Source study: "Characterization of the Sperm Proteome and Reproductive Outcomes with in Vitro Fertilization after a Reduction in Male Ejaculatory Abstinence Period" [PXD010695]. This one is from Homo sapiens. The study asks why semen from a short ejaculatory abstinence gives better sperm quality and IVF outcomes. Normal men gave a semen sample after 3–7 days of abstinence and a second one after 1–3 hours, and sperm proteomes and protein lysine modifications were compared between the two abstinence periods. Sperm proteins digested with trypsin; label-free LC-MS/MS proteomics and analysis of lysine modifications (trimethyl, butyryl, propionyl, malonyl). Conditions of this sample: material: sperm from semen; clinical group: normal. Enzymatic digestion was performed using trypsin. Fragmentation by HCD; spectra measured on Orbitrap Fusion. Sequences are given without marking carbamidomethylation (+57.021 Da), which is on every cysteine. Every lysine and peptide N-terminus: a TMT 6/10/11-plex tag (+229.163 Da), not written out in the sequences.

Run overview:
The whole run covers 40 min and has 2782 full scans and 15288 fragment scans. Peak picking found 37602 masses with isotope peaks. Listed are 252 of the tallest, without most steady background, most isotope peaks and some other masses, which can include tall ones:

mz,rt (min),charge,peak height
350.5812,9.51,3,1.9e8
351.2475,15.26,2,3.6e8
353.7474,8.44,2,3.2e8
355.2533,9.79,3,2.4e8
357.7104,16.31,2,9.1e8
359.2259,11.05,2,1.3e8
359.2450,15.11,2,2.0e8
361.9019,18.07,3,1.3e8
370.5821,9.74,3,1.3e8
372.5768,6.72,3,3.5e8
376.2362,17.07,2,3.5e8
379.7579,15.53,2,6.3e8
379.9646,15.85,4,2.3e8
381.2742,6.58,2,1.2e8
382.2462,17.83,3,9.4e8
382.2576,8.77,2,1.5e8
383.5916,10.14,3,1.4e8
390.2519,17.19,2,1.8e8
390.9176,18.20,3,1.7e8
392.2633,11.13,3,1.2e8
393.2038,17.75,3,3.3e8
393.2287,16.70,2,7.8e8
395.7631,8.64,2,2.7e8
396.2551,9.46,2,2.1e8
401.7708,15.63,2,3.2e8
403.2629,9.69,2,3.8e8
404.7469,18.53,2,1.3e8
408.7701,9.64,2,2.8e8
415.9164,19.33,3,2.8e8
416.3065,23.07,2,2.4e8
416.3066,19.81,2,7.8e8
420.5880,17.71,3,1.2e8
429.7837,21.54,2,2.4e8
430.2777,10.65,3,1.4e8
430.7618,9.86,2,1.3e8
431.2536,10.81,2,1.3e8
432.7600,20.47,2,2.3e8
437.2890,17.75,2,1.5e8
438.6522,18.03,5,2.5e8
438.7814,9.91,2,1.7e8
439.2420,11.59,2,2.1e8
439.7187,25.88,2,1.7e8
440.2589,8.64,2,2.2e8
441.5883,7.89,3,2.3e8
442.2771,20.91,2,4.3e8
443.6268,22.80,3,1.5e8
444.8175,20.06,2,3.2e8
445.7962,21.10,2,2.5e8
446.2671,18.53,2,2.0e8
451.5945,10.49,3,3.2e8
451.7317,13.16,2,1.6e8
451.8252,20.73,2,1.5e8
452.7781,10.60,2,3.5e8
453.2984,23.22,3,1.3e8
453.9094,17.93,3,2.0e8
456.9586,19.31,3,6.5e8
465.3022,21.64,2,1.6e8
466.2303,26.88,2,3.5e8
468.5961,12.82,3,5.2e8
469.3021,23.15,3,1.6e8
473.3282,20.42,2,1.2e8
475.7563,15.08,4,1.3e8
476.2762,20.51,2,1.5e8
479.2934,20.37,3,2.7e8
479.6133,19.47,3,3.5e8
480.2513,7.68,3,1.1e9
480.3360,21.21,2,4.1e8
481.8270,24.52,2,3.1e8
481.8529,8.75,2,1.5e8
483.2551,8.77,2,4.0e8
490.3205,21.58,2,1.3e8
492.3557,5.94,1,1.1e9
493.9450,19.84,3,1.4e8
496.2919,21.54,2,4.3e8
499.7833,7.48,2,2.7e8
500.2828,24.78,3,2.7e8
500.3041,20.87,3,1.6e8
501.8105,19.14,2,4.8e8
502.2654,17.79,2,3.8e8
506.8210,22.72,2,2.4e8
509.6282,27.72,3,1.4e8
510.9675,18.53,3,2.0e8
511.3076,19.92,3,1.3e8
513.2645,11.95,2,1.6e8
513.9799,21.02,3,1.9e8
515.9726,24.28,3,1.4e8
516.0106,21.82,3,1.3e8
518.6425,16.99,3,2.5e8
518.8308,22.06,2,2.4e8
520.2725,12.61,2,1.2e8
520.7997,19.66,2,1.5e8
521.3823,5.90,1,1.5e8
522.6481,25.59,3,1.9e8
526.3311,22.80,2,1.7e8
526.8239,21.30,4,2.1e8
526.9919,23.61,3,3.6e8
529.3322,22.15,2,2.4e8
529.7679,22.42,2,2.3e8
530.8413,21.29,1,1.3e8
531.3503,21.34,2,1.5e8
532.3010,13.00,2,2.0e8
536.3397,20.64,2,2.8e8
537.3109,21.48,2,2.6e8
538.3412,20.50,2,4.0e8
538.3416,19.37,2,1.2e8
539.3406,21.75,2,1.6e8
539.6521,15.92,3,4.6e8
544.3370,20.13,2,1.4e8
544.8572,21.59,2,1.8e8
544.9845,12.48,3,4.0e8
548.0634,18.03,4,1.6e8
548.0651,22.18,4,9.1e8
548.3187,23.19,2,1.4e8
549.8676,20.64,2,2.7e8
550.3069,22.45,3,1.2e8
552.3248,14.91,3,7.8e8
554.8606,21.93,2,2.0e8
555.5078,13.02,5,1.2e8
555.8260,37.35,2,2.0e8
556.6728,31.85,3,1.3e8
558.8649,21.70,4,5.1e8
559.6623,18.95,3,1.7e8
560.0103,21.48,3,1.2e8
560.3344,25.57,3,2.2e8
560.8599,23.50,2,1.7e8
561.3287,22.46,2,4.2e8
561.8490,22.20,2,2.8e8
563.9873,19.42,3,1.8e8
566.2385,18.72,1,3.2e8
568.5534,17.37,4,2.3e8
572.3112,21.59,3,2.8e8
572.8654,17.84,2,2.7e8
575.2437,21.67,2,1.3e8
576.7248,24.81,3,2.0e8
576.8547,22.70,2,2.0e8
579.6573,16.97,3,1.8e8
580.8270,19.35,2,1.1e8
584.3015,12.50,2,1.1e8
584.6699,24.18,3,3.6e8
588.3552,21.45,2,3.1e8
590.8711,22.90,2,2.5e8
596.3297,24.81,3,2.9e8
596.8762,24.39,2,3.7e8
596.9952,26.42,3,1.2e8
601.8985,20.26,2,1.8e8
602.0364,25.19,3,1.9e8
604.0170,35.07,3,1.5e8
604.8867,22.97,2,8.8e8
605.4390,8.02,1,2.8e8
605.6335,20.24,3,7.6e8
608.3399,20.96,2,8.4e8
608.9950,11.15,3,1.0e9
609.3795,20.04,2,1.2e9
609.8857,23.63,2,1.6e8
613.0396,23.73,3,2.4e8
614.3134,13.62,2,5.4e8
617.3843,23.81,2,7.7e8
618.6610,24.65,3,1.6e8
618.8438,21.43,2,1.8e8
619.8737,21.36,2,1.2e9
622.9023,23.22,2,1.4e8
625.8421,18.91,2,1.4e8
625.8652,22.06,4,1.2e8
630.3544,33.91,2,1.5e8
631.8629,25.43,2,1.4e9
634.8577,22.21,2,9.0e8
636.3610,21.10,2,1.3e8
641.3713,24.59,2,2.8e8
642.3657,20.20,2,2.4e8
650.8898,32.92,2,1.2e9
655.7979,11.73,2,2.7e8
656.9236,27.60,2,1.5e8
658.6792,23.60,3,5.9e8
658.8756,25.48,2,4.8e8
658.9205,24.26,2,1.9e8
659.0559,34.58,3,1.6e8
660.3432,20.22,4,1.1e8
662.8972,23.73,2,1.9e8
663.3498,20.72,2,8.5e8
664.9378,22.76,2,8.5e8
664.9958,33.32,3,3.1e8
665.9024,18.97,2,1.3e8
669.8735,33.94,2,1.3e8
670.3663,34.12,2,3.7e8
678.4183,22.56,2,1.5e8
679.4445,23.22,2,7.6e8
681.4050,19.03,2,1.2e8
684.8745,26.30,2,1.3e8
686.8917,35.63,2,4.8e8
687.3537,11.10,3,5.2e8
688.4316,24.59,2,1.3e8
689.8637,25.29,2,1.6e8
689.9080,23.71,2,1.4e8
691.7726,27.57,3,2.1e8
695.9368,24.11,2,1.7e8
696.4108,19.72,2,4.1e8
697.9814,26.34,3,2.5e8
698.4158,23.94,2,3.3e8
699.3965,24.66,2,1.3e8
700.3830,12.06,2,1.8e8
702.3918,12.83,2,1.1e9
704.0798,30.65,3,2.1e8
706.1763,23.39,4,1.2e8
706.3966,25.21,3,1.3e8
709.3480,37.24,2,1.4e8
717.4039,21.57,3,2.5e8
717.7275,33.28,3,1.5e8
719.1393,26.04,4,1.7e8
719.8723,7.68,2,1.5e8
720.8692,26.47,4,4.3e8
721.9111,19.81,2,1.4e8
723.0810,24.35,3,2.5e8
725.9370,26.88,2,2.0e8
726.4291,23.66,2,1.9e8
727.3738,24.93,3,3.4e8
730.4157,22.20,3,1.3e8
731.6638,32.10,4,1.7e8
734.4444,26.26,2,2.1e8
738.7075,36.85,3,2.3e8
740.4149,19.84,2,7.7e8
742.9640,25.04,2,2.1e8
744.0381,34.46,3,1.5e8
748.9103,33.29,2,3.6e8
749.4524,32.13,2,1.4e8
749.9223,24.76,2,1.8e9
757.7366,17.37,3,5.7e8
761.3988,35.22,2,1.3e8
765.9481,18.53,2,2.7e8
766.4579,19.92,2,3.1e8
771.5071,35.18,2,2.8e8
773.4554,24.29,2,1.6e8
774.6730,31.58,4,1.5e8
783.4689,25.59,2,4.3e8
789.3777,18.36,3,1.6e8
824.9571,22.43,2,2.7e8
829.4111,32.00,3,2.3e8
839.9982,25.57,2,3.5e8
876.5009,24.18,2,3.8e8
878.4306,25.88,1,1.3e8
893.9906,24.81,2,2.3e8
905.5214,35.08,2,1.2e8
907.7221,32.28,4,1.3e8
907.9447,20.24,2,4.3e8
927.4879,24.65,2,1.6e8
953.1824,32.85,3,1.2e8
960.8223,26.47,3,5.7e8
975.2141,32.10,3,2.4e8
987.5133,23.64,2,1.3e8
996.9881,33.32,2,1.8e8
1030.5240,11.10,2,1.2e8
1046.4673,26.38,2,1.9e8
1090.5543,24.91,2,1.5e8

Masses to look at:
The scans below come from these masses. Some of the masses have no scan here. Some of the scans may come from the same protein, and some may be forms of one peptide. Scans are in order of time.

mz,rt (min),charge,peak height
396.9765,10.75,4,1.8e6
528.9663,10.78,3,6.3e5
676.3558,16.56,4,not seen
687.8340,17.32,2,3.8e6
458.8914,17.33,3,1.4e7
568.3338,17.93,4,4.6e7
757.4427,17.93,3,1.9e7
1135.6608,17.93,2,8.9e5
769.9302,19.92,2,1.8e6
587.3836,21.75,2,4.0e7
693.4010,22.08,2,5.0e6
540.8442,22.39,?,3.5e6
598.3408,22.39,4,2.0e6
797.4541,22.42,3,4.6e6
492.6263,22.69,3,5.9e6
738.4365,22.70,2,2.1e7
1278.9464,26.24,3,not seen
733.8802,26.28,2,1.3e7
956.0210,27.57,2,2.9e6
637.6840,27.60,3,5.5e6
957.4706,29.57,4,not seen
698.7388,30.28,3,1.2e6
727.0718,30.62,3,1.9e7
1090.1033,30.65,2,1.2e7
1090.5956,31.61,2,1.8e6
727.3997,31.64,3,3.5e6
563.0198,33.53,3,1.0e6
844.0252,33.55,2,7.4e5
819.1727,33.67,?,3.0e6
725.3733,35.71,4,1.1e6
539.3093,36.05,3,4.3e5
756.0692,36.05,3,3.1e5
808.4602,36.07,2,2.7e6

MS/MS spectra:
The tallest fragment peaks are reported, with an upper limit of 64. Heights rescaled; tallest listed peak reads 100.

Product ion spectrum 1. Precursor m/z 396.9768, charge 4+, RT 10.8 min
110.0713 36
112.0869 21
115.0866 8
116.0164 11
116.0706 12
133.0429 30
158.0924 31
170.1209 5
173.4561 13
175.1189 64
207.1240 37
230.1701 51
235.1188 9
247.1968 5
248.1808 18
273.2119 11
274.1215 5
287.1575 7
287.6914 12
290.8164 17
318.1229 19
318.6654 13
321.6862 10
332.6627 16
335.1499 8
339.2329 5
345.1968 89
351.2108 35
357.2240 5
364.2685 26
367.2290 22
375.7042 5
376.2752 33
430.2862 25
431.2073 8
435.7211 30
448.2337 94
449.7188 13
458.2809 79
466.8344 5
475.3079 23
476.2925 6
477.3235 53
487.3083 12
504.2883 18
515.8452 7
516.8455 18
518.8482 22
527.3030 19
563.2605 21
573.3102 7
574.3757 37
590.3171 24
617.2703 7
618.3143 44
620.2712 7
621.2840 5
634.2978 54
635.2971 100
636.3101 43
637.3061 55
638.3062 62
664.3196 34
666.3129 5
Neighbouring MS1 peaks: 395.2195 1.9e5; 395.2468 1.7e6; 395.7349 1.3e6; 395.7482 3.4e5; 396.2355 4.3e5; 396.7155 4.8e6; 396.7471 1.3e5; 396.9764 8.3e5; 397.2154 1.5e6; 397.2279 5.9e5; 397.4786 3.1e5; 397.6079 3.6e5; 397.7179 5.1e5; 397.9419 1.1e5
Peak assignments:
y1 +K 376.2752
y2 +T 477.3235
y3 +P 574.3757
y3 2+ 287.6914
b1 +H 367.2290
b2 +H 504.2883
b3 +C 664.3196
b3 2+ 332.6627
b5 2+ +PH 449.7188
a1 339.2329
a2 476.2925
imm(H) 110.0713
imm(C(cam)) 133.0429
cleaved tag 230.1701
Hits:
  HHCPHLPTK | 99%

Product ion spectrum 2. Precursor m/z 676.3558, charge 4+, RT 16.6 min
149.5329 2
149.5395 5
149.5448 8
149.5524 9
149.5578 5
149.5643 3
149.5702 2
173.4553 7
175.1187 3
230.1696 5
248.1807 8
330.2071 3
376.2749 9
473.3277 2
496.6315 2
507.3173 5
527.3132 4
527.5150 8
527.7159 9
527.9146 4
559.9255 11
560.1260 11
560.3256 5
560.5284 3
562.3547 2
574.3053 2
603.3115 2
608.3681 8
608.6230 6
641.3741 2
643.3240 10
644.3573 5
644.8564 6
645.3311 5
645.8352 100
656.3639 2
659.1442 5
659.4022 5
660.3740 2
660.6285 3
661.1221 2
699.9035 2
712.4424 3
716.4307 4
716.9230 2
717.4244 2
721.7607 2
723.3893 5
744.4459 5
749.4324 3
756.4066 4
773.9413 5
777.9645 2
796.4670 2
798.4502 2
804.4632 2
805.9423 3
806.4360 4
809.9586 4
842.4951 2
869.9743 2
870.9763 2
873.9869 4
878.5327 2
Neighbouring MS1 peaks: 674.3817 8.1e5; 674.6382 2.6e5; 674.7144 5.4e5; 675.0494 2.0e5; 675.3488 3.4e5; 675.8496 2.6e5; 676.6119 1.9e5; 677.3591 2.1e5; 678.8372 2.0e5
Peak assignments: no ion series assigned
Hits: no reliable match

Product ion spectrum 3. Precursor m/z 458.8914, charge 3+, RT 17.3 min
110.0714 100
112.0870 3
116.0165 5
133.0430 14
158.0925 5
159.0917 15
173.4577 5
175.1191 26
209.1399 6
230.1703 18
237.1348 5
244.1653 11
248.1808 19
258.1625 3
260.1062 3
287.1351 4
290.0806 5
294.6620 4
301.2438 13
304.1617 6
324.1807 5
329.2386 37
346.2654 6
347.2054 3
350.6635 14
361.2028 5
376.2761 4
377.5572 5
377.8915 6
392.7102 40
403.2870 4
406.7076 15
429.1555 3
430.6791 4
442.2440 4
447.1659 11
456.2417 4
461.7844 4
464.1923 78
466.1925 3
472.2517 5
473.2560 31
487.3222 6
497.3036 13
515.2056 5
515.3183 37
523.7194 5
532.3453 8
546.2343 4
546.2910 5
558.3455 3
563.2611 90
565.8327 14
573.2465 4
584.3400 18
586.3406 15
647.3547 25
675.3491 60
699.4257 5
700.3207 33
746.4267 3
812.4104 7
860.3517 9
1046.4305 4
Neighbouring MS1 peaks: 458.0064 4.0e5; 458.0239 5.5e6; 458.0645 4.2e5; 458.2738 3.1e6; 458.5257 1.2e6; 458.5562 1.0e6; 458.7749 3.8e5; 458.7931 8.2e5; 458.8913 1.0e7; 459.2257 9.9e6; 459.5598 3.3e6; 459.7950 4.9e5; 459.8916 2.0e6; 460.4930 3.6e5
Peak assignments:
y1 +R 175.1191
y2 +E 304.1617
y3 +C 464.1923
y4 +V 563.2611
y5 +H 700.3207
y5 2+ 350.6635
y6 +C 860.3517
y6 2+ 430.6791
y7 +W 1046.4305
y7 2+ 523.7194
b1 +V 329.2386
b2 +W 515.3183
b3 +C 675.3491
b4 +H 812.4104
b4 2+ 406.7076
b5 2+ +V 456.2417
y1-NH3 158.0925
y2-NH3 287.1351
y3-NH3 447.1659
y4-NH3 546.2343
y7-NH3 2+ 515.2056
b2-H2O 497.3036
a1 301.2438
a2 487.3222
a3 647.3547
int(HV-CO) 209.1399
int(HV) 237.1348
int(VC) 260.1062
int(CE) 290.0806
imm(H) 110.0714
imm(R-NH3) 112.0870
imm(C(cam)) 133.0430
imm(W) 159.0917
cleaved tag 230.1703
Hits:
  VWCHVCER | 99%

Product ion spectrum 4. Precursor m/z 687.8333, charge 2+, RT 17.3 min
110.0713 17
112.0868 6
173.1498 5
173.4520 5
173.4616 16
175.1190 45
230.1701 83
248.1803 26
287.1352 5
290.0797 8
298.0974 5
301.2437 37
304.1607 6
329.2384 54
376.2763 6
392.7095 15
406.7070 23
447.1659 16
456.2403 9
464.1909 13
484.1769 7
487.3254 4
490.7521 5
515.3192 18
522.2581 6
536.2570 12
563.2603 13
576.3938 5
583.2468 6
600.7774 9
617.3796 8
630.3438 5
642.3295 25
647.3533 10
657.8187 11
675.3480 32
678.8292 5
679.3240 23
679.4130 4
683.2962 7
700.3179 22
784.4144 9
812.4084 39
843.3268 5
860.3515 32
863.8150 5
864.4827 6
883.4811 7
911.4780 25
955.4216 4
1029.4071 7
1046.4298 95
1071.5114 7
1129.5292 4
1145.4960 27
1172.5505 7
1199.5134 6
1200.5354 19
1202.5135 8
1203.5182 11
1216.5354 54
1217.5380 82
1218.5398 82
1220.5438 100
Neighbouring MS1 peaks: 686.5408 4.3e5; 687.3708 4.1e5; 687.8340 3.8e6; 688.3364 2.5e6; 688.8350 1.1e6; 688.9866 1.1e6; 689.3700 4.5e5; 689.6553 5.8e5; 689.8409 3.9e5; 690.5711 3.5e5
Same neutral mass as scan 3, at another charge and at about the same time. The peaks in common include scan 3's b5 2+, y1, y2, y3, y4, y5, y6 and y7.
Peak assignments:
y1 +R 175.1190
y2 +E 304.1607
y3 +C 464.1909
y4 +V 563.2603
y5 +H 700.3179
y6 +C 860.3515
y7 +W 1046.4298
b1 +V 329.2384
b2 +W 515.3192
b3 +C 675.3480
b4 +H 812.4084
b4 2+ 406.7070
b5 +V 911.4780
b5 2+ 456.2403
b6 +C 1071.5114
b6 2+ 536.2570
b7 +E 1200.5354
b7 2+ 600.7774
y2-NH3 287.1352
y3-NH3 447.1659
y5-NH3 683.2962
y6-NH3 843.3268
y7-NH3 1029.4071
a1 301.2437
a2 487.3254
a3 647.3533
a4 784.4144
a5 883.4811
a7 1172.5505
parent-H2O 2+ 678.8292
parent-NH3 2+ 679.3240
int(CE) 290.0797
int(CH) 298.0974
int(WCH) 484.1769
int(WCHV) 583.2468
imm(H) 110.0713
imm(R-NH3) 112.0868
cleaved tag 230.1701
Hits:
  VWCHVCER | 99%

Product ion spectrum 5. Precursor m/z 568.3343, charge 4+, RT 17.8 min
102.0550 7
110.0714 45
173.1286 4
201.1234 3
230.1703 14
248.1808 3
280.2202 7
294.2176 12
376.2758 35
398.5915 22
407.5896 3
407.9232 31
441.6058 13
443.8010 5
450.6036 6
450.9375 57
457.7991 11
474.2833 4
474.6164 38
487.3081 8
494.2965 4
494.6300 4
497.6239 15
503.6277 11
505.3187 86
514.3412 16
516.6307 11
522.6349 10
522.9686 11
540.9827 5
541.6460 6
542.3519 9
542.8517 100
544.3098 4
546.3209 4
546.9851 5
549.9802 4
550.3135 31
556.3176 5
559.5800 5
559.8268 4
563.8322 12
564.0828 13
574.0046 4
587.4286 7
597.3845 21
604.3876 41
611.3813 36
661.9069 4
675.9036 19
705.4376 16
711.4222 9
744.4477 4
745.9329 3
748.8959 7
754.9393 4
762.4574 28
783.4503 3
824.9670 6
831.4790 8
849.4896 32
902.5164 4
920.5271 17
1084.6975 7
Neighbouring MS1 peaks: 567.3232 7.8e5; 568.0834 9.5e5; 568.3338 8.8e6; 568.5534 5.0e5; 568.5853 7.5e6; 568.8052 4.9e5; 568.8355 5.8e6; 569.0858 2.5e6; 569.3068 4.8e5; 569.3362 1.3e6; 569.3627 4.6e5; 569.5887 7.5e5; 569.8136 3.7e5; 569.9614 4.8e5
Peak assignments:
y1 +K 376.2758
y2 +E 505.3187
y3 +V 604.3876
y4 +T 705.4376
y5 +G 762.4574
y6 +S 849.4896
y7 +A 920.5271
b1 +K 587.4286
b1 2+ 294.2176
b4 2+ +PMV 457.7991
b5 2+ +L 514.3412
b6 +G 1084.6975
b6 2+ 542.8517
b7 2+ +H 611.3813
b7 3+ 407.9232
b8 2+ +E 675.9036
b8 3+ 450.9375
b9 2+ +A 711.4222
b9 3+ 474.6164
b10 2+ +S 754.9393
b10 3+ 503.6277
b11 2+ +G 783.4503
b11 3+ 522.6349
b12 3+ +T 556.3176
y2-H2O 487.3081
y5-H2O 744.4477
y6-H2O 831.4790
y7-H2O 902.5164
b10-H2O 2+ 745.9329
b12-H2O 2+ 824.9670
parent-H2O 4+ 563.8322
parent-NH3 4+ 564.0828
int(TV-CO) 173.1286
int(TV) 201.1234
imm(E) 102.0550
imm(H) 110.0714
cleaved tag 230.1703
b11 3+ iso1 522.9686
Hits:
  KPMVLGHEASGTVEK | 99%

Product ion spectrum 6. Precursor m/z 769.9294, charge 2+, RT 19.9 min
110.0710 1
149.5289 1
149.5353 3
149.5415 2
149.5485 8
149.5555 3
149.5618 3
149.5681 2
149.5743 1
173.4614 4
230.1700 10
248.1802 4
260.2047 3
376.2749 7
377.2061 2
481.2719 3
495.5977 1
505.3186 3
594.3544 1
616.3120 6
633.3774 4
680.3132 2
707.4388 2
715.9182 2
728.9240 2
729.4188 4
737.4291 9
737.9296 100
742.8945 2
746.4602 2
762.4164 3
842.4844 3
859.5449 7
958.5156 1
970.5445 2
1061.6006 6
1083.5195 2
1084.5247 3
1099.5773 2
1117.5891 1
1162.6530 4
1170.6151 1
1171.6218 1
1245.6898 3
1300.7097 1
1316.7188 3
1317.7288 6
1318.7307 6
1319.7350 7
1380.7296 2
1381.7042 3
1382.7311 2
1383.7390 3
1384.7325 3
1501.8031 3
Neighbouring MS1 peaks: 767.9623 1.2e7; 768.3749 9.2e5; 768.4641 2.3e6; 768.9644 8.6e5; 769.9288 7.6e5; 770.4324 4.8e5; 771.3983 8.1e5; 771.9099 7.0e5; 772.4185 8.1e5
Peak assignments:
y1 +K 376.2749
y2 +E 505.3186
y3 +Q 633.3774
y4 +I 746.4602
y5 +L 859.5449
y7 +SD 1061.6006
y8 +T 1162.6530
b1 +M(ox) 377.2061
b4 +TSD 680.3132
b4-CH4SO 616.3120
b6-CH4SO 842.4844
b7-CH4SO 970.5445
b8-CH4SO 1099.5773
parent-CH4SO 2+ 737.9296
cleaved tag 230.1700
Hits:
  M(ox)TSDLIQEK | 90%

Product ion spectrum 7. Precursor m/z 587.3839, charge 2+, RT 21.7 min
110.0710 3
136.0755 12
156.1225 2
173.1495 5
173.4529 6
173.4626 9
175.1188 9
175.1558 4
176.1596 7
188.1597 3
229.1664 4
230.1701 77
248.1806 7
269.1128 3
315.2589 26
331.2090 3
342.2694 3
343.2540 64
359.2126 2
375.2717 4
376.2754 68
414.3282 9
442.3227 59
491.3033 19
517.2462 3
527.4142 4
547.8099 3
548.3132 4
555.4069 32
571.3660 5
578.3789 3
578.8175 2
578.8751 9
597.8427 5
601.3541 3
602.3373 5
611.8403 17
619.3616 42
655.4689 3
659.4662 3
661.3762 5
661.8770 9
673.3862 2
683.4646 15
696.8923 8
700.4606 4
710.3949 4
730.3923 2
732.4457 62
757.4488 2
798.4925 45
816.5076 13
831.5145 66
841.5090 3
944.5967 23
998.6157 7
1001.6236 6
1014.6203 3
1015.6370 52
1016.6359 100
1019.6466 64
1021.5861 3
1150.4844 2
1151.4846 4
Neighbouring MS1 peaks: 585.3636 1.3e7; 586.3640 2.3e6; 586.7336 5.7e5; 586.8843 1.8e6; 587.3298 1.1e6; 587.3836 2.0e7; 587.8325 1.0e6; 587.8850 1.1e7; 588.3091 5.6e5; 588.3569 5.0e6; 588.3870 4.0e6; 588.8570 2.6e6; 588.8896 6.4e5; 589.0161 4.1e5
Peak assignments:
y1 +K 376.2754
y2 +D 491.3033
y4 2+ +LG 331.2090
y5 +A 732.4457
y6 +V 831.5145
b1 +L 343.2540
b2 +V 442.3227
b5 +ALG 683.4646
b6 +D 798.4925
a1 315.2589
a2 414.3282
a5 655.4689
parent-H2O 2+ 578.3789
parent-NH3 2+ 578.8751
cleaved tag 230.1701
Hits:
  LVALGDK | 95%

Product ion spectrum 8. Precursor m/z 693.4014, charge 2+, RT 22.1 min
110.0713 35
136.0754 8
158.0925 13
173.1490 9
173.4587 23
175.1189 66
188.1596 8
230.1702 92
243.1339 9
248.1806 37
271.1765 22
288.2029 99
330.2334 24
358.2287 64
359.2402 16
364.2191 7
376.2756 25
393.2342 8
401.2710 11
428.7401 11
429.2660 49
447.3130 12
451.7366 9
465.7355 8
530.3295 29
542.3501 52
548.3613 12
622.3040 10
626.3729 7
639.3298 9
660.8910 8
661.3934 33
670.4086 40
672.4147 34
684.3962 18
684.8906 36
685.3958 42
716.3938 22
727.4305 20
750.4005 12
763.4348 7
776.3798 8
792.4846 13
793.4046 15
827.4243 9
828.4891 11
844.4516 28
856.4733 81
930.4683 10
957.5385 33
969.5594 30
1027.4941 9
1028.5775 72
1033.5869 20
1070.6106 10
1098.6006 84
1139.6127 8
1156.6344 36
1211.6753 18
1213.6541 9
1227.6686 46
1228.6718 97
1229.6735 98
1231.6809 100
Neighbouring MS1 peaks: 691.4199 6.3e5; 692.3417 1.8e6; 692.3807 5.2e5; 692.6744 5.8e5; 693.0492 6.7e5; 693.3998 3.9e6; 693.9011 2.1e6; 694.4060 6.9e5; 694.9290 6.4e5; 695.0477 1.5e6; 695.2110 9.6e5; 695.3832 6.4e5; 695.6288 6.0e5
Peak assignments:
y1 +R 175.1189
y2 +L 288.2029
y4 +LE 530.3295
y6 +GE 716.3938
y7 +Q 844.4516
y8 +I 957.5385
y9 +A 1028.5775
b1 +Q 358.2287
b2 +A 429.2660
b3 +I 542.3501
b4 +Q 670.4086
b5 +G 727.4305
b6 +E 856.4733
b7 +L 969.5594
b8 +E 1098.6006
b9 +L 1211.6753
y1-NH3 158.0925
y2-NH3 271.1765
y7-NH3 827.4243
a1 330.2334
a2 401.2710
a8 1070.6106
parent-H2O 2+ 684.3962
parent-NH3 2+ 684.8906
int(EL) 243.1339
cleaved tag 230.1702
parent-NH3 2+ iso1 685.3958
Hits:
  QAIQGELELR | 99%

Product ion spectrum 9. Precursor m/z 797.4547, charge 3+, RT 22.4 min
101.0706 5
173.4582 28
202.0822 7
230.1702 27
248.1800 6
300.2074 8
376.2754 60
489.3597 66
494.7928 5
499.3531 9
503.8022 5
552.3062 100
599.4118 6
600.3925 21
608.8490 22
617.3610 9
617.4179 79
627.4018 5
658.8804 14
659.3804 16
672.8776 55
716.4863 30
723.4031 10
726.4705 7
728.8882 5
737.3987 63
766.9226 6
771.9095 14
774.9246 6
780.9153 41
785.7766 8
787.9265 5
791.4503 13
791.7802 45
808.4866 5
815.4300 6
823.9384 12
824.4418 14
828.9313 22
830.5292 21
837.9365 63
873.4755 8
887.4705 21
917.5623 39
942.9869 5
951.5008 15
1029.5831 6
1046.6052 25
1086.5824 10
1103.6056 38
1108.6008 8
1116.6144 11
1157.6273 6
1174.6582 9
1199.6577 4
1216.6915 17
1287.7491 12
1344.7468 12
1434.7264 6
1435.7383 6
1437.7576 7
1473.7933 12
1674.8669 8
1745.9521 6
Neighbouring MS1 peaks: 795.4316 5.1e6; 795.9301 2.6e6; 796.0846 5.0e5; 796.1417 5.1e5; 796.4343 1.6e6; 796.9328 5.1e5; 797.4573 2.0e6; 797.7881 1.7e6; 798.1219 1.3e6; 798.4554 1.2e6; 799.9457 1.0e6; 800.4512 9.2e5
Peak assignments:
y1 +K 376.2754
y2 +L 489.3597
y3 +Q 617.4179
y4 +V 716.4863
y5 +N 830.5292
y6 +S 917.5623
y7 +E 1046.6052
y8 +Q 1174.6582
y9 +L 1287.7491
b2 +LR 499.3531
b6 2+ 494.7928
b7 +D 1103.6056
b7 2+ 552.3062
b8 +L 1216.6915
b8 2+ 608.8490
b9 +Q 1344.7468
b9 2+ 672.8776
b10 +E 1473.7933
b10 2+ 737.3987
b11 2+ +S 780.9153
b12 +N 1674.8669
b12 2+ 837.9365
b13 2+ +V 887.4705
b14 2+ +Q 951.5008
y3-H2O 599.4118
y3-NH3 600.3925
y7-NH3 1029.5831
y8-NH3 1157.6273
b5-NH3 808.4866
b7-NH3 1086.5824
b8-NH3 1199.6577
b10-NH3 2+ 728.8882
b11-H2O 2+ 771.9095
b12-H2O 2+ 828.9313
b14-NH3 2+ 942.9869
parent-H2O 3+ 791.4503
parent-NH3 3+ 791.7802
int(SN) 202.0822
imm(Q) 101.0706
cleaved tag 230.1702
Hits:
  LRPQTYDLQESNVQLK | 99%

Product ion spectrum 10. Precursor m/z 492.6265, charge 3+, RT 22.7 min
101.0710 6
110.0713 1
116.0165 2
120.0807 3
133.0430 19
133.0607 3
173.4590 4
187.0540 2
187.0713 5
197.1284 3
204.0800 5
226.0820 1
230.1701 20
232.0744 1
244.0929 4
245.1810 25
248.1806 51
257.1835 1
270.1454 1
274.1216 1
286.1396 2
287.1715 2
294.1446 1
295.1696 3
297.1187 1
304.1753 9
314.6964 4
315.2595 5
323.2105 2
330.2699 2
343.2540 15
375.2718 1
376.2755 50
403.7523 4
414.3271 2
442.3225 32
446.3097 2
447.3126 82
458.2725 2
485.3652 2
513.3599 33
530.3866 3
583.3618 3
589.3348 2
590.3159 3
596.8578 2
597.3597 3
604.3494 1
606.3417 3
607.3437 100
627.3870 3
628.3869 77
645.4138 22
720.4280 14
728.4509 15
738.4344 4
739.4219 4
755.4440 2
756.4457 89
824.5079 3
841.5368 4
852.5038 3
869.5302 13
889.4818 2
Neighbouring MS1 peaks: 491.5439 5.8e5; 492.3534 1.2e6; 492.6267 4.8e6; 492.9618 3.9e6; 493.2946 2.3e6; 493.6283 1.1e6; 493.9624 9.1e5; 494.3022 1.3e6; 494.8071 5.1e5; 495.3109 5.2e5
Peak assignments:
y1 +K 376.2755
y2 +A 447.3126
y3 +C 607.3437
y3 2+ 304.1753
y4 +L 720.4280
b1 +I 343.2540
b2 +V 442.3225
b3 +A 513.3599
b4 +D 628.3869
b5 +Q 756.4457
b6 +L 869.5302
y3-H2O 589.3348
y3-NH3 590.3159
b5-H2O 738.4344
b5-NH3 739.4219
b6-NH3 852.5038
a1 315.2595
a2 414.3271
a3 485.3652
a5 728.4509
a6 841.5368
int(AD) 187.0713
int(CA-CO) 204.0800
int(CA) 232.0744
int(DQ) 244.0929
int(LC) 274.1216
int(VAD) 286.1396
imm(Q) 101.0710
imm(C(cam)) 133.0430
cleaved tag 230.1701
Hits:
  IVADQLCAK | 99%

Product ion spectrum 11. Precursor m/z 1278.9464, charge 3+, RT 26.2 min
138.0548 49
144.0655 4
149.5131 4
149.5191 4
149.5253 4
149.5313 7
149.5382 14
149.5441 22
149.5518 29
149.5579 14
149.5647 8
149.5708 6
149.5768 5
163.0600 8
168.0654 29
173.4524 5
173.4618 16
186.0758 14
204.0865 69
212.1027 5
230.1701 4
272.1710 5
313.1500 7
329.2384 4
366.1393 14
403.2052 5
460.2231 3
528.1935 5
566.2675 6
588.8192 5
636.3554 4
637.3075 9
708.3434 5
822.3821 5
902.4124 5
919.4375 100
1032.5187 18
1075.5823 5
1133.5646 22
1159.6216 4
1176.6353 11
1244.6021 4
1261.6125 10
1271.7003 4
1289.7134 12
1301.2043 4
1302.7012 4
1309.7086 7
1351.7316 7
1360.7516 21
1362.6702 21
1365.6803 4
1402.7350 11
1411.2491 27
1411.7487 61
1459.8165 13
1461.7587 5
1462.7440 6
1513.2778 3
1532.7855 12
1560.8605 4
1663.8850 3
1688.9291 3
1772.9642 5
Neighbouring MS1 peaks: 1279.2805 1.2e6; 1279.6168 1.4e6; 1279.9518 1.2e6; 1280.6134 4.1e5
Peak assignments:
y3 +NNR 403.2052
y4 +Y 566.2675
y5 +A 637.3075
y6 +A 708.3434
y7 +N 822.3821
y8 +P 919.4375
y8 2+ 460.2231
y9 +L 1032.5187
y10 +T 1133.5646
y11 +Q 1261.6125
y12 +T 1362.6702
y13 +V 1461.7587
y14 +A 1532.7855
b1 +V 329.2384
y8-NH3 902.4124
y11-NH3 1244.6021
oxonium HexNAc fragment 138.0548
oxonium HexNAc fragment 144.0655
oxonium HexNAc-2H2O 168.0654
oxonium HexNAc-H2O 186.0758
oxonium HexNAc 204.0865
oxonium HexHexNAc 366.1393
oxonium Hex2HexNAc 528.1935
Y0 2+ 1309.7086
Y1 2+ 1411.2491
int(PN) 212.1027
cleaved tag 230.1701
Y1 2+ iso1 1411.7487
Hits:
  VN(HexNAc2Hex5)LTTNTIAVTQTLPNAAYNNR | 90%

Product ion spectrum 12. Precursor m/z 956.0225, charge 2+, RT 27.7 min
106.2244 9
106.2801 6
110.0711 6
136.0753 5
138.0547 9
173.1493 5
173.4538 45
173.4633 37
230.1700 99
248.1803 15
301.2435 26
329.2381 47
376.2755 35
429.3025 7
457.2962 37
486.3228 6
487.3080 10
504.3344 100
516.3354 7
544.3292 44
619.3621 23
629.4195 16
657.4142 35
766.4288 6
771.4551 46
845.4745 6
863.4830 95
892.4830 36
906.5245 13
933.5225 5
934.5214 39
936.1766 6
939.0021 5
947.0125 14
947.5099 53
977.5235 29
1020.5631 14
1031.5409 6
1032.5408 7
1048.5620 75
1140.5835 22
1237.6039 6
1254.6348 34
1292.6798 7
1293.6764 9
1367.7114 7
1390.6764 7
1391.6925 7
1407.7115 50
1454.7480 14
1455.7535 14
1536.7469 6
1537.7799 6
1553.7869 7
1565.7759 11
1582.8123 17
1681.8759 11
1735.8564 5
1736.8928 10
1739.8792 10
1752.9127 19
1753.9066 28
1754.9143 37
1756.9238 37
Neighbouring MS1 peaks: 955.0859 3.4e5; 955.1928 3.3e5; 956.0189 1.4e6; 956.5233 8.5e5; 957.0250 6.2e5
Peak assignments:
y1 +K 376.2755
y2 +Q 504.3344
y3 +D 619.3621
y4 +F 766.4288
y5 +P 863.4830
y6 +N 977.5235
y7 +Y 1140.5835
y8 +N 1254.6348
y9 +I 1367.7114
y10 +S 1454.7480
y11 +Q 1582.8123
b1 +V 329.2381
b2 +Q 457.2962
b3 +S 544.3292
b4 +I 657.4142
b5 +N 771.4551
b6 +Y 934.5214
b7 +N 1048.5620
b9 +PF 1292.6798
b10 +D 1407.7115
y2-H2O 486.3228
y2-NH3 487.3080
y5-H2O 845.4745
y8-NH3 1237.6039
y11-NH3 1565.7759
b7-NH3 1031.5409
b10-NH3 1390.6764
a1 301.2435
a2 429.3025
a3 516.3354
a4 629.4195
a6 906.5245
a7 1020.5631
parent-H2O 2+ 947.0125
parent-NH3 2+ 947.5099
imm(Y) 136.0753
cleaved tag 230.1700
b7-NH3 iso1 1032.5408
b9 iso1 1293.6764
y10 iso1 1455.7535
Hits:
  VQSINYNPFDQK | 99%

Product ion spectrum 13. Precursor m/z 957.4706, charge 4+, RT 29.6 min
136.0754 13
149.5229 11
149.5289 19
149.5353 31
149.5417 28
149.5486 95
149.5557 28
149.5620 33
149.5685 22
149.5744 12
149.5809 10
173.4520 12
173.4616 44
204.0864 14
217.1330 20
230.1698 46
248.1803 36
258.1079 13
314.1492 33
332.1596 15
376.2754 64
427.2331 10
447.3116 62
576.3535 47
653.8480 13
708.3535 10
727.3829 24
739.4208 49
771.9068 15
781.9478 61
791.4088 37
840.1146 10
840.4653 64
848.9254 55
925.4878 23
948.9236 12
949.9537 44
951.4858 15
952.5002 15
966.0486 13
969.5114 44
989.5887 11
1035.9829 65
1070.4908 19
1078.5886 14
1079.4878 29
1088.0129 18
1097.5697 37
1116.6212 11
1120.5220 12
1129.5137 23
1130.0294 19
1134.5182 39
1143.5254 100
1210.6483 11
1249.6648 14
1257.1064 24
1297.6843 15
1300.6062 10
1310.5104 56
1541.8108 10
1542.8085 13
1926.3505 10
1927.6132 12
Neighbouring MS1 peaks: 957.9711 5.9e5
Peak assignments:
y1 +K 376.2754
y2 +A 447.3116
y3 +E 576.3535
y4 +Y 739.4208
y5 +T 840.4653
y6 +E 969.5114
y7 +Q 1097.5697
y8 +L 1210.6483
y9 +S 1297.6843
y11 +PF 1541.8108
b4 989.5887
b6 +EM 1249.6648
b7 2+ +G 653.8480
b8 2+ +F 727.3829
b9 2+ +Q 791.4088
b10 2+ +D 848.9254
b12 2+ +SD 949.9537
b14 2+ +GD 1035.9829
b15 2+ +S 1079.4878
b16 2+ +Q 1143.5254
y6-H2O 951.4858
b15-H2O 2+ 1070.4908
b16-H2O 2+ 1134.5182
b19-NH3 2+ 1300.6062
int(QE) 258.1079
int(PFS-H2O) 314.1492
int(PFS) 332.1596
imm(Y) 136.0754
cleaved tag 230.1698
y11 iso1 1542.8085
Hits:
  CKLEEMGFQDSDGDSQPFSLQETYEAK | 99%

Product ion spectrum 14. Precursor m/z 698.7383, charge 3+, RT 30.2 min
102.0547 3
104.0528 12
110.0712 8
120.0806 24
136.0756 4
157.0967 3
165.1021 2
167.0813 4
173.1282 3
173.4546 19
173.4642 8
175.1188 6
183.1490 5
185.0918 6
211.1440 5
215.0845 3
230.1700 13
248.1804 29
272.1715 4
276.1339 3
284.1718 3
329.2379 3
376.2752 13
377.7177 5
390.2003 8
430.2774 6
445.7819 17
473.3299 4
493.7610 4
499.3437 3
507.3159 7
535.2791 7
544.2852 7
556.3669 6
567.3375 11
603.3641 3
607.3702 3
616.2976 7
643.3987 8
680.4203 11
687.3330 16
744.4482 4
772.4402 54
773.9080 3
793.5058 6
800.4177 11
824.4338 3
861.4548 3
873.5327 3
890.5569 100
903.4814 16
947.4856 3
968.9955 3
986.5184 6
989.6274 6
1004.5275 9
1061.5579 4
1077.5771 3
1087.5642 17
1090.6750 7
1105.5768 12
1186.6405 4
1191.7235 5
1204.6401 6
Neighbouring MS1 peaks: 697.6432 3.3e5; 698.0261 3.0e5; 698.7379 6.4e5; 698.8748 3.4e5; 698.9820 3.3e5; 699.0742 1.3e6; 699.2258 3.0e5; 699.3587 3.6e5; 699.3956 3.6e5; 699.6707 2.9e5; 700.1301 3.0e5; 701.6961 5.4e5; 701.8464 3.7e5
Peak assignments:
y1 +R 175.1188
y4 +AAI 430.2774
y5 +H 567.3375
y5 2+ 284.1718
y6 +L 680.4203
y7 +L 793.5058
y8 +P 890.5569
y8 2+ 445.7819
y9 +V 989.6274
y10 +T 1090.6750
y11 +T 1191.7235
b1 +V 329.2379
b3 +GL 499.3437
b4 +G 556.3669
b5 +S 643.3987
b6 +E 772.4402
b7 +M 903.4814
b8 +T 1004.5275
b9 +T 1105.5768
b10 +V 1204.6401
y8-NH3 873.5327
b8-H2O 986.5184
b9-H2O 1087.5642
b10-H2O 1186.6405
a6 744.4482
a9 1077.5771
int(PL-CO) 183.1490
int(PL) 211.1440
int(PLLHAA) 603.3641
imm(E) 102.0547
imm(M) 104.0528
imm(H) 110.0712
cleaved tag 230.1700
Hits:
  VGLGSEMTTVPLLHAAIR | 99%

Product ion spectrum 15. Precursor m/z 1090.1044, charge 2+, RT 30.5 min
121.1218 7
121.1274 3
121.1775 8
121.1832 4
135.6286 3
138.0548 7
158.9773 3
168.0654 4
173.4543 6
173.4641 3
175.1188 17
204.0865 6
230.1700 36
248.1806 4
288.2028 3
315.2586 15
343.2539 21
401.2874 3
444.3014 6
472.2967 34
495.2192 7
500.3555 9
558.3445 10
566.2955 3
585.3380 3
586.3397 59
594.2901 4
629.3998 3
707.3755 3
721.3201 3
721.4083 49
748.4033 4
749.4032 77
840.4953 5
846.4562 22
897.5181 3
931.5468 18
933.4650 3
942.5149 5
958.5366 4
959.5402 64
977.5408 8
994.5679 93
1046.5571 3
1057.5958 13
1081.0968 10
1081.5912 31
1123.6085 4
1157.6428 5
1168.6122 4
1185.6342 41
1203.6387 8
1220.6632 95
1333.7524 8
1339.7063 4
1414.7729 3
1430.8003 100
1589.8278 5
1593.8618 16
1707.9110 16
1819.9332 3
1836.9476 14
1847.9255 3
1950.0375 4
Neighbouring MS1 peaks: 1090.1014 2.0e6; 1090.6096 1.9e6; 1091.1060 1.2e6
Peak assignments:
y1 +R 175.1188
y2 +L 288.2028
y3 +L 401.2874
y4 +V 500.3555
y5 +E 629.3998
y7 +PN 840.4953
y8 +G 897.5181
y9 +P 994.5679
y10 +E 1123.6085
y11 +P 1220.6632
y12 +I 1333.7524
y13 +P 1430.8003
y14 +Y 1593.8618
y15 +N 1707.9110
y16 +E 1836.9476
b1 +L 343.2539
b2 +E 472.2967
b3 +N 586.3397
b4 +Y 749.4032
b5 +P 846.4562
b6 +I 959.5402
b8 +PE 1185.6342
b10 +PG 1339.7063
y9-NH3 977.5408
y11-NH3 1203.6387
y16-NH3 1819.9332
b6-NH3 942.5149
b8-NH3 1168.6122
a1 315.2586
a2 444.3014
a3 558.3445
a4 721.4083
a6 931.5468
a8 1157.6428
parent-H2O 2+ 1081.0968
parent-NH3 2+ 1081.5912
int(PGPNE) 495.2192
int(PGPNEV) 594.2901
cleaved tag 230.1700
Hits:
  LENYPIPEPGPNEVLLR | 99%

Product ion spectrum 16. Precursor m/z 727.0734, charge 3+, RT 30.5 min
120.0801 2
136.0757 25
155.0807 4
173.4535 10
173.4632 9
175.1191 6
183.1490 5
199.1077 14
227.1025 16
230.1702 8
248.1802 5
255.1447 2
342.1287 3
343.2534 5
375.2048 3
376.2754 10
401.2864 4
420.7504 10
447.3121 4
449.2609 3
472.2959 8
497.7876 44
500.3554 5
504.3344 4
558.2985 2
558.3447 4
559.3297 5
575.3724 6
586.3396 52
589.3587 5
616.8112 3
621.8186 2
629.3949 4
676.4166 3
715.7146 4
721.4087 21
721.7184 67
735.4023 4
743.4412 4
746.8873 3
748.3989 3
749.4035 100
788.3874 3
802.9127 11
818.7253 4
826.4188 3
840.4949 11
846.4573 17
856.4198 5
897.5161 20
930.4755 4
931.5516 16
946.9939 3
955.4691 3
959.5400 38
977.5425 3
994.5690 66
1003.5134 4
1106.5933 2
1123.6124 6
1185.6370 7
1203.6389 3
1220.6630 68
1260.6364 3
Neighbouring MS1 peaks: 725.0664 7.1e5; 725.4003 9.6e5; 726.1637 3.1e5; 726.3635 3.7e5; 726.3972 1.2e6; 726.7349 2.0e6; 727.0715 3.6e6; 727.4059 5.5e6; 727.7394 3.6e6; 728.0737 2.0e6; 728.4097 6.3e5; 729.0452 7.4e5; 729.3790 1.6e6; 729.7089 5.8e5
The same neutral mass as scan 15, in a different charge state and at about the same time. The peaks in common include scan 15's y3, y4, y5, y7, y8, y9, y10 and y11.
Peak assignments:
y1 +R 175.1191
y3 +LL 401.2864
y4 +V 500.3554
y5 +E 629.3949
y6 +N 743.4412
y7 +P 840.4949
y7 2+ 420.7504
y8 +G 897.5161
y8 2+ 449.2609
y9 +P 994.5690
y9 2+ 497.7876
y10 +E 1123.6124
y11 +P 1220.6630
b1 +L 343.2534
b2 +E 472.2959
b3 +N 586.3396
b4 +Y 749.4035
b5 +P 846.4573
b6 +I 959.5400
b8 +PE 1185.6370
y9-NH3 977.5425
y10-NH3 1106.5933
y11-NH3 1203.6389
a3 558.3447
a4 721.4087
a6 931.5516
int(PG) 155.0807
int(PE-CO) 199.1077
int(PE) 227.1025
imm(Y) 136.0757
cleaved tag 230.1702
Hits:
  LENYPIPEPGPNEVLLR | 99%

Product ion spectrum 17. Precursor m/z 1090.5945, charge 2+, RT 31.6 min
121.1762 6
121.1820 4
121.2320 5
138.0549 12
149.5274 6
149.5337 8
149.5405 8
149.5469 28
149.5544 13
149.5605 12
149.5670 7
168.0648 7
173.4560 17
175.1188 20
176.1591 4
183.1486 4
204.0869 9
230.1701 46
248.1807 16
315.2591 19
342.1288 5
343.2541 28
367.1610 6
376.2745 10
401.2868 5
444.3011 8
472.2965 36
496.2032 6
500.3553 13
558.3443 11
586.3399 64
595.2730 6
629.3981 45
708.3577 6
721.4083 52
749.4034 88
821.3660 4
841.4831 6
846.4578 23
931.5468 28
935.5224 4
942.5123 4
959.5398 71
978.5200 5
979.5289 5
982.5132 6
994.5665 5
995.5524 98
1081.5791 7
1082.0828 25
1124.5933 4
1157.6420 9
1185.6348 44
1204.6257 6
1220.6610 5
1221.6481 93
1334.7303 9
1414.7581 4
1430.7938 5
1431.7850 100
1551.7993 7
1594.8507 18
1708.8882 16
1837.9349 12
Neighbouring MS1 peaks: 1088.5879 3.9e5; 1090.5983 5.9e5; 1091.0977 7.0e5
Compared with scan 16, this peptide measures about 0.98 Da heavier. Shared peaks include that scan's b4, b5, b6, b8, y1, y3, y4 and y5. Moved by the same mass: that scan's y7 to 841.4831, y9 to 995.5524, y10 to 1124.5933, y11 to 1221.6481.
Peak assignments:
y1 +R 175.1188
y3 +LL 401.2868
y4 +V 500.3553
y5 +E 629.3981
y7 +PN(deam) 841.4831
y9 +PG 995.5524
y10 +E 1124.5933
y11 +P 1221.6481
y12 +I 1334.7303
y13 +P 1431.7850
y14 +Y 1594.8507
y15 +N 1708.8882
y16 +E 1837.9349
b1 +L 343.2541
b2 +E 472.2965
b3 +N 586.3399
b4 +Y 749.4034
b5 +P 846.4578
b6 +I 959.5398
b8 +PE 1185.6348
b12 1551.7993
y9-NH3 978.5200
y11-NH3 1204.6257
y13-NH3 1414.7581
b6-NH3 942.5123
a1 315.2591
a2 444.3011
a3 558.3443
a4 721.4083
a6 931.5468
a8 1157.6420
parent-H2O 2+ 1081.5791
parent-NH3 2+ 1082.0828
int(PN(deam)E) 342.1288
int(PGPN(deam)) 367.1610
int(PGPN(deam)E) 496.2032
int(PGPN(deam)EV) 595.2730
cleaved tag 230.1701
y9-NH3 iso1 979.5289
Hits:
  LENYPIPEPGPN(deam)EVLLR | 99%

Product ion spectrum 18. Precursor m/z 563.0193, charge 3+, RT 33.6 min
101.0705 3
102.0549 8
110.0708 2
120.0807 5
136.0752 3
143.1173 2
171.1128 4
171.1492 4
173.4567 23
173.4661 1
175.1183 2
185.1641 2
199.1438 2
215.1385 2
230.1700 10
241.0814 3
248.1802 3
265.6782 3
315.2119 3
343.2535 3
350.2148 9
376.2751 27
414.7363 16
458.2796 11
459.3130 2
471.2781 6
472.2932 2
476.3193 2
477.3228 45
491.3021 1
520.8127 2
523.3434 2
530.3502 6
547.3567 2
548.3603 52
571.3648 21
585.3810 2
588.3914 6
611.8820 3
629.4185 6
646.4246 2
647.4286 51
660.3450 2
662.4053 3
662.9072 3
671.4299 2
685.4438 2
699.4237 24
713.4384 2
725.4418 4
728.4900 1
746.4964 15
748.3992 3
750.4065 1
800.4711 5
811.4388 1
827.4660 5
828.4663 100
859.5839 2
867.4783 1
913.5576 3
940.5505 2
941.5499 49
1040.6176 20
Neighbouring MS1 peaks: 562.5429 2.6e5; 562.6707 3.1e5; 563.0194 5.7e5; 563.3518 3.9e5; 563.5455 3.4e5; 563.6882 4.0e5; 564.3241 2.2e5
Peak assignments:
y1 +K 376.2751
y2 +T 477.3228
y3 +A 548.3603
y4 +V 647.4286
y5 +V 746.4964
y6 +L 859.5839
b1 +L 343.2535
b2 +D 458.2796
b3 +L 571.3648
b4 +Q 699.4237
b5 +E 828.4663
b6 +L 941.5499
b7 +V 1040.6176
y2-H2O 459.3130
y3-H2O 530.3502
y3-H2O 2+ 265.6782
y4-H2O 629.4185
y4-H2O 2+ 315.2119
y5-H2O 728.4900
b5-NH3 811.4388
a4 671.4299
a5 800.4711
a6 913.5576
int(VA-CO) 143.1173
int(VA) 171.1128
int(VV-CO) 171.1492
int(VV) 199.1438
imm(Q) 101.0705
imm(E) 102.0549
cleaved tag 230.1700
Hits:
  LDLQELVVATK | 99%

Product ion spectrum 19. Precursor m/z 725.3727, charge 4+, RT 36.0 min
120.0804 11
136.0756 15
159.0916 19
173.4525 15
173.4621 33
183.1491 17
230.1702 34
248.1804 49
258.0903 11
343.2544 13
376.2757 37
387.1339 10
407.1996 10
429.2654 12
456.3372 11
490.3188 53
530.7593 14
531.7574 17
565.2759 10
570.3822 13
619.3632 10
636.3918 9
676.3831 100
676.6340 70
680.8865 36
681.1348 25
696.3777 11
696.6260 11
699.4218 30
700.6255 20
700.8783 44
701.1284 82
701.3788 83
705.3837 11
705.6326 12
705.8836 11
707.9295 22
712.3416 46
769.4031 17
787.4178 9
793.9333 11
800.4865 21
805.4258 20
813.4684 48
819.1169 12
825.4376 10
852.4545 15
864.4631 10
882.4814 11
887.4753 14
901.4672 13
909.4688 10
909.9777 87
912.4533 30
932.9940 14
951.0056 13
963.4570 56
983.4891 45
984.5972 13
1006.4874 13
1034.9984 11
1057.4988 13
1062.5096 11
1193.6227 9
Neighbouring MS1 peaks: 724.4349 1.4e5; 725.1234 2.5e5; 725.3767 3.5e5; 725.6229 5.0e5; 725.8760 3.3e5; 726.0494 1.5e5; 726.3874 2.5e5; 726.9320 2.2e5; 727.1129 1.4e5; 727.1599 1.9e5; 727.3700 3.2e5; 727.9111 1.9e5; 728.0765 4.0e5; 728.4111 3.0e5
Peak assignments: no ion series assigned
Hits: no peptide assigned

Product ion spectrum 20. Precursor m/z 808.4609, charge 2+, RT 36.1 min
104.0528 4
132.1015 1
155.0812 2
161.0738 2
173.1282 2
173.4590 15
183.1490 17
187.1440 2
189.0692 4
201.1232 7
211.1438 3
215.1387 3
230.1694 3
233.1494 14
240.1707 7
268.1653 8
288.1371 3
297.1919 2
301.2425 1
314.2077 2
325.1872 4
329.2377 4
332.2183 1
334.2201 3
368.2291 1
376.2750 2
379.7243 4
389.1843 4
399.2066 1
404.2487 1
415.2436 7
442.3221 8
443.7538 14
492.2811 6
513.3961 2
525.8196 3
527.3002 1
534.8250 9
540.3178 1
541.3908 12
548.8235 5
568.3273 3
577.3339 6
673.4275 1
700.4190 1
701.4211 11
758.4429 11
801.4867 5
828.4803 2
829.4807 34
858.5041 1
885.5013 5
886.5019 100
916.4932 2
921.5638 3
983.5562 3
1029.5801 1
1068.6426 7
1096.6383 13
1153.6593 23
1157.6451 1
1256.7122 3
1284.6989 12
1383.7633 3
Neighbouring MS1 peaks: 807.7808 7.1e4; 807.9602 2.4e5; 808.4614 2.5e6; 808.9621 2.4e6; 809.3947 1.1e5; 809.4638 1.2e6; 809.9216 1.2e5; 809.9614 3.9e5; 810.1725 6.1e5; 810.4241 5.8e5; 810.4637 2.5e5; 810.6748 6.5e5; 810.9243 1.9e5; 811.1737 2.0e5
Peak assignments:
y1 +L 132.1015
y2 +T 233.1494
y3 +V 332.2183
b1 +V 329.2377
b2 +L 442.3221
b3 +V 541.3908
b4 +C 701.4211
b5 +G 758.4429
b6 +A 829.4807
b7 +G 886.5019
b8 +P 983.5562
b9 +I 1096.6383
b10 +G 1153.6593
b11 +M 1284.6989
b12 +V 1383.7633
y2-H2O 215.1387
y3-H2O 314.2077
a1 301.2425
a3 513.3961
a4 673.4275
a6 801.4867
a7 858.5041
a9 1068.6426
a11 1256.7122
int(GP) 155.0812
int(GM-CO) 161.0738
int(VT-CO) 173.1282
int(PI-CO) 183.1490
int(GM) 189.0692
int(VT) 201.1232
int(PI) 211.1438
int(GPI) 268.1653
int(GMV) 288.1371
int(GPIG) 325.1872
int(GMVT) 389.1843
int(PIGM) 399.2066
imm(M) 104.0528
cleaved tag 230.1694
Hits:
  VLVCGAGPIGMVTL | 99%

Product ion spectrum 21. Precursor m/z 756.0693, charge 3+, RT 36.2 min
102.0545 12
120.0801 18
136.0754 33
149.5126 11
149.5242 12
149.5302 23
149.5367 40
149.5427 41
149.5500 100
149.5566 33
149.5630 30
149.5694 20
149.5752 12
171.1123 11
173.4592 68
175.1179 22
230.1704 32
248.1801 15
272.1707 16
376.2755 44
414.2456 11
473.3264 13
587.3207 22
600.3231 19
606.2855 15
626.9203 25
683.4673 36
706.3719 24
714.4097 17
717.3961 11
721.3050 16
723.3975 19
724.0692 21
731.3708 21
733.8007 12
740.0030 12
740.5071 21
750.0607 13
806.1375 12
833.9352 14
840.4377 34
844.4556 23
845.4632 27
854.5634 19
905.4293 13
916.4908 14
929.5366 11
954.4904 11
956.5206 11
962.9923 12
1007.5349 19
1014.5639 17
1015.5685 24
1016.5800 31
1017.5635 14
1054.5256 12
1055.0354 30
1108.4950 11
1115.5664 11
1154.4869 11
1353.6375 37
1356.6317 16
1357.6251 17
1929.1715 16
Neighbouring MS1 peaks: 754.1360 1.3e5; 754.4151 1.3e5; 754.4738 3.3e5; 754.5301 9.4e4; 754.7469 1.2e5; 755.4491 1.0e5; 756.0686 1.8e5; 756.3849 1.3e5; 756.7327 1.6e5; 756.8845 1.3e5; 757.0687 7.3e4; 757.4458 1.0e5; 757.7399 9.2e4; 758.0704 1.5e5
Peak assignments:
y1 +R 175.1179
y2 +P 272.1707
y4 +AA 414.2456
y5 +W 600.3231
y9 1014.5639
y16 2+ 840.4377
y18 2+ +LD 954.4904
b3 +ELD 587.3207
b5 +SG 731.3708
b6 +L 844.4556
parent-H2O 3+ 750.0607
imm(E) 102.0545
cleaved tag 230.1704
Hits:
  ELDSGLAESVSTLIWAAPR with a sodium ion in place of a proton (+21.982 Da) (unlocalised) | 90%

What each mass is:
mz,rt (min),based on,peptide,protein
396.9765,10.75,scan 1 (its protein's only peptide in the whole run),HHCPHLPTK,SAXO1 (rests on one peptide)
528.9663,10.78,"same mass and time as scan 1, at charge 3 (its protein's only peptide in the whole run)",HHCPHLPTK,SAXO1 (rests on one peptide)
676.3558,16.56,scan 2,no label,-
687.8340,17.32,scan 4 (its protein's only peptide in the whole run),VWCHVCER,LY6K (rests on one peptide)
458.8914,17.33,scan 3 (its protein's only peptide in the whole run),VWCHVCER,LY6K (rests on one peptide)
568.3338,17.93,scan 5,KPMVLGHEASGTVEK,SORD
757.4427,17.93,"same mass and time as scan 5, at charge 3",KPMVLGHEASGTVEK,SORD
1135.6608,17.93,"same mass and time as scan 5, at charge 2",KPMVLGHEASGTVEK,SORD
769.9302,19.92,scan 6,M(ox)TSDLIQEK,MDH1B
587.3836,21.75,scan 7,LVALGDK,MDH1B
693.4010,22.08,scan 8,QAIQGELELR,CCDC40
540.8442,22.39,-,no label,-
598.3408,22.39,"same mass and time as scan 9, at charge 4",LRPQTYDLQESNVQLK,SEPTIN8
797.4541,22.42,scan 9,LRPQTYDLQESNVQLK,SEPTIN8
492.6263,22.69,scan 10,IVADQLCAK,IST1
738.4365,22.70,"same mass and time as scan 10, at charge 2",IVADQLCAK,IST1
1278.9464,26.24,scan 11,VN(HexNAc2Hex5)LTTNTIAVTQTLPNAAYNNR,OLFM4
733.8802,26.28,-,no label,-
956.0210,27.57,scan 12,VQSINYNPFDQK,OLFM4
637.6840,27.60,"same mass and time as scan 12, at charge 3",VQSINYNPFDQK,OLFM4
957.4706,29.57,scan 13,CKLEEMGFQDSDGDSQPFSLQETYEAK,SEPTIN8
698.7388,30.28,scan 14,VGLGSEMTTVPLLHAAIR,SORD
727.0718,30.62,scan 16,LENYPIPEPGPNEVLLR,SORD
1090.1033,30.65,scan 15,LENYPIPEPGPNEVLLR,SORD
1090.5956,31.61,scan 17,LENYPIPEPGPN(deam)EVLLR,SORD
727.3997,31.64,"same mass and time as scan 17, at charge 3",LENYPIPEPGPN(deam)EVLLR,SORD
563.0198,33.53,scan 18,LDLQELVVATK,CCDC40
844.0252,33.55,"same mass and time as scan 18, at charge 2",LDLQELVVATK,CCDC40
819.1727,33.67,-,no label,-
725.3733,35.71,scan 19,no label,-
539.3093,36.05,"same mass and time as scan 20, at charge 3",VLVCGAGPIGMVTL,SORD
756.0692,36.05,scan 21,"ELDSGLAESVSTLIWAAPR plus a sodium ion in place of a proton (+21.982 Da), site not determined",IST1
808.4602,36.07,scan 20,VLVCGAGPIGMVTL,SORD

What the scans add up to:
- Scans 5, 14, 15, 16, 17 and 20: 4 peptides of Sorbitol dehydrogenase (SORD, Q00796). These scans cover residues 22-38, 64-78, 176-189 and 273-290 of its 357 residues.
- Scans 6 and 7: 2 peptides of Putative malate dehydrogenase 1B (MDH1B, Q5I0G3). These scans cover residues 446-461 of its 518 residues.
- Scans 8 and 18: 2 peptides of Coiled-coil domain-containing protein 40 (CCDC40, Q4G0X9). These scans cover residues 308-318 and 616-625 of its 1142 residues.
- Scans 9 and 13: 2 peptides of Septin-8 (SEPTIN8, Q92599). These scans cover residues 83-98 and 303-329 of its 483 residues.
- Scans 10 and 21: 2 peptides of IST1 homolog (IST1, P53990). These scans cover residues 91-109 and 119-127 of its 364 residues.
- Scans 11 and 12: 2 peptides of Olfactomedin-4 (OLFM4, Q6UX06). These scans cover residues 351-372 and 478-489 of its 510 residues.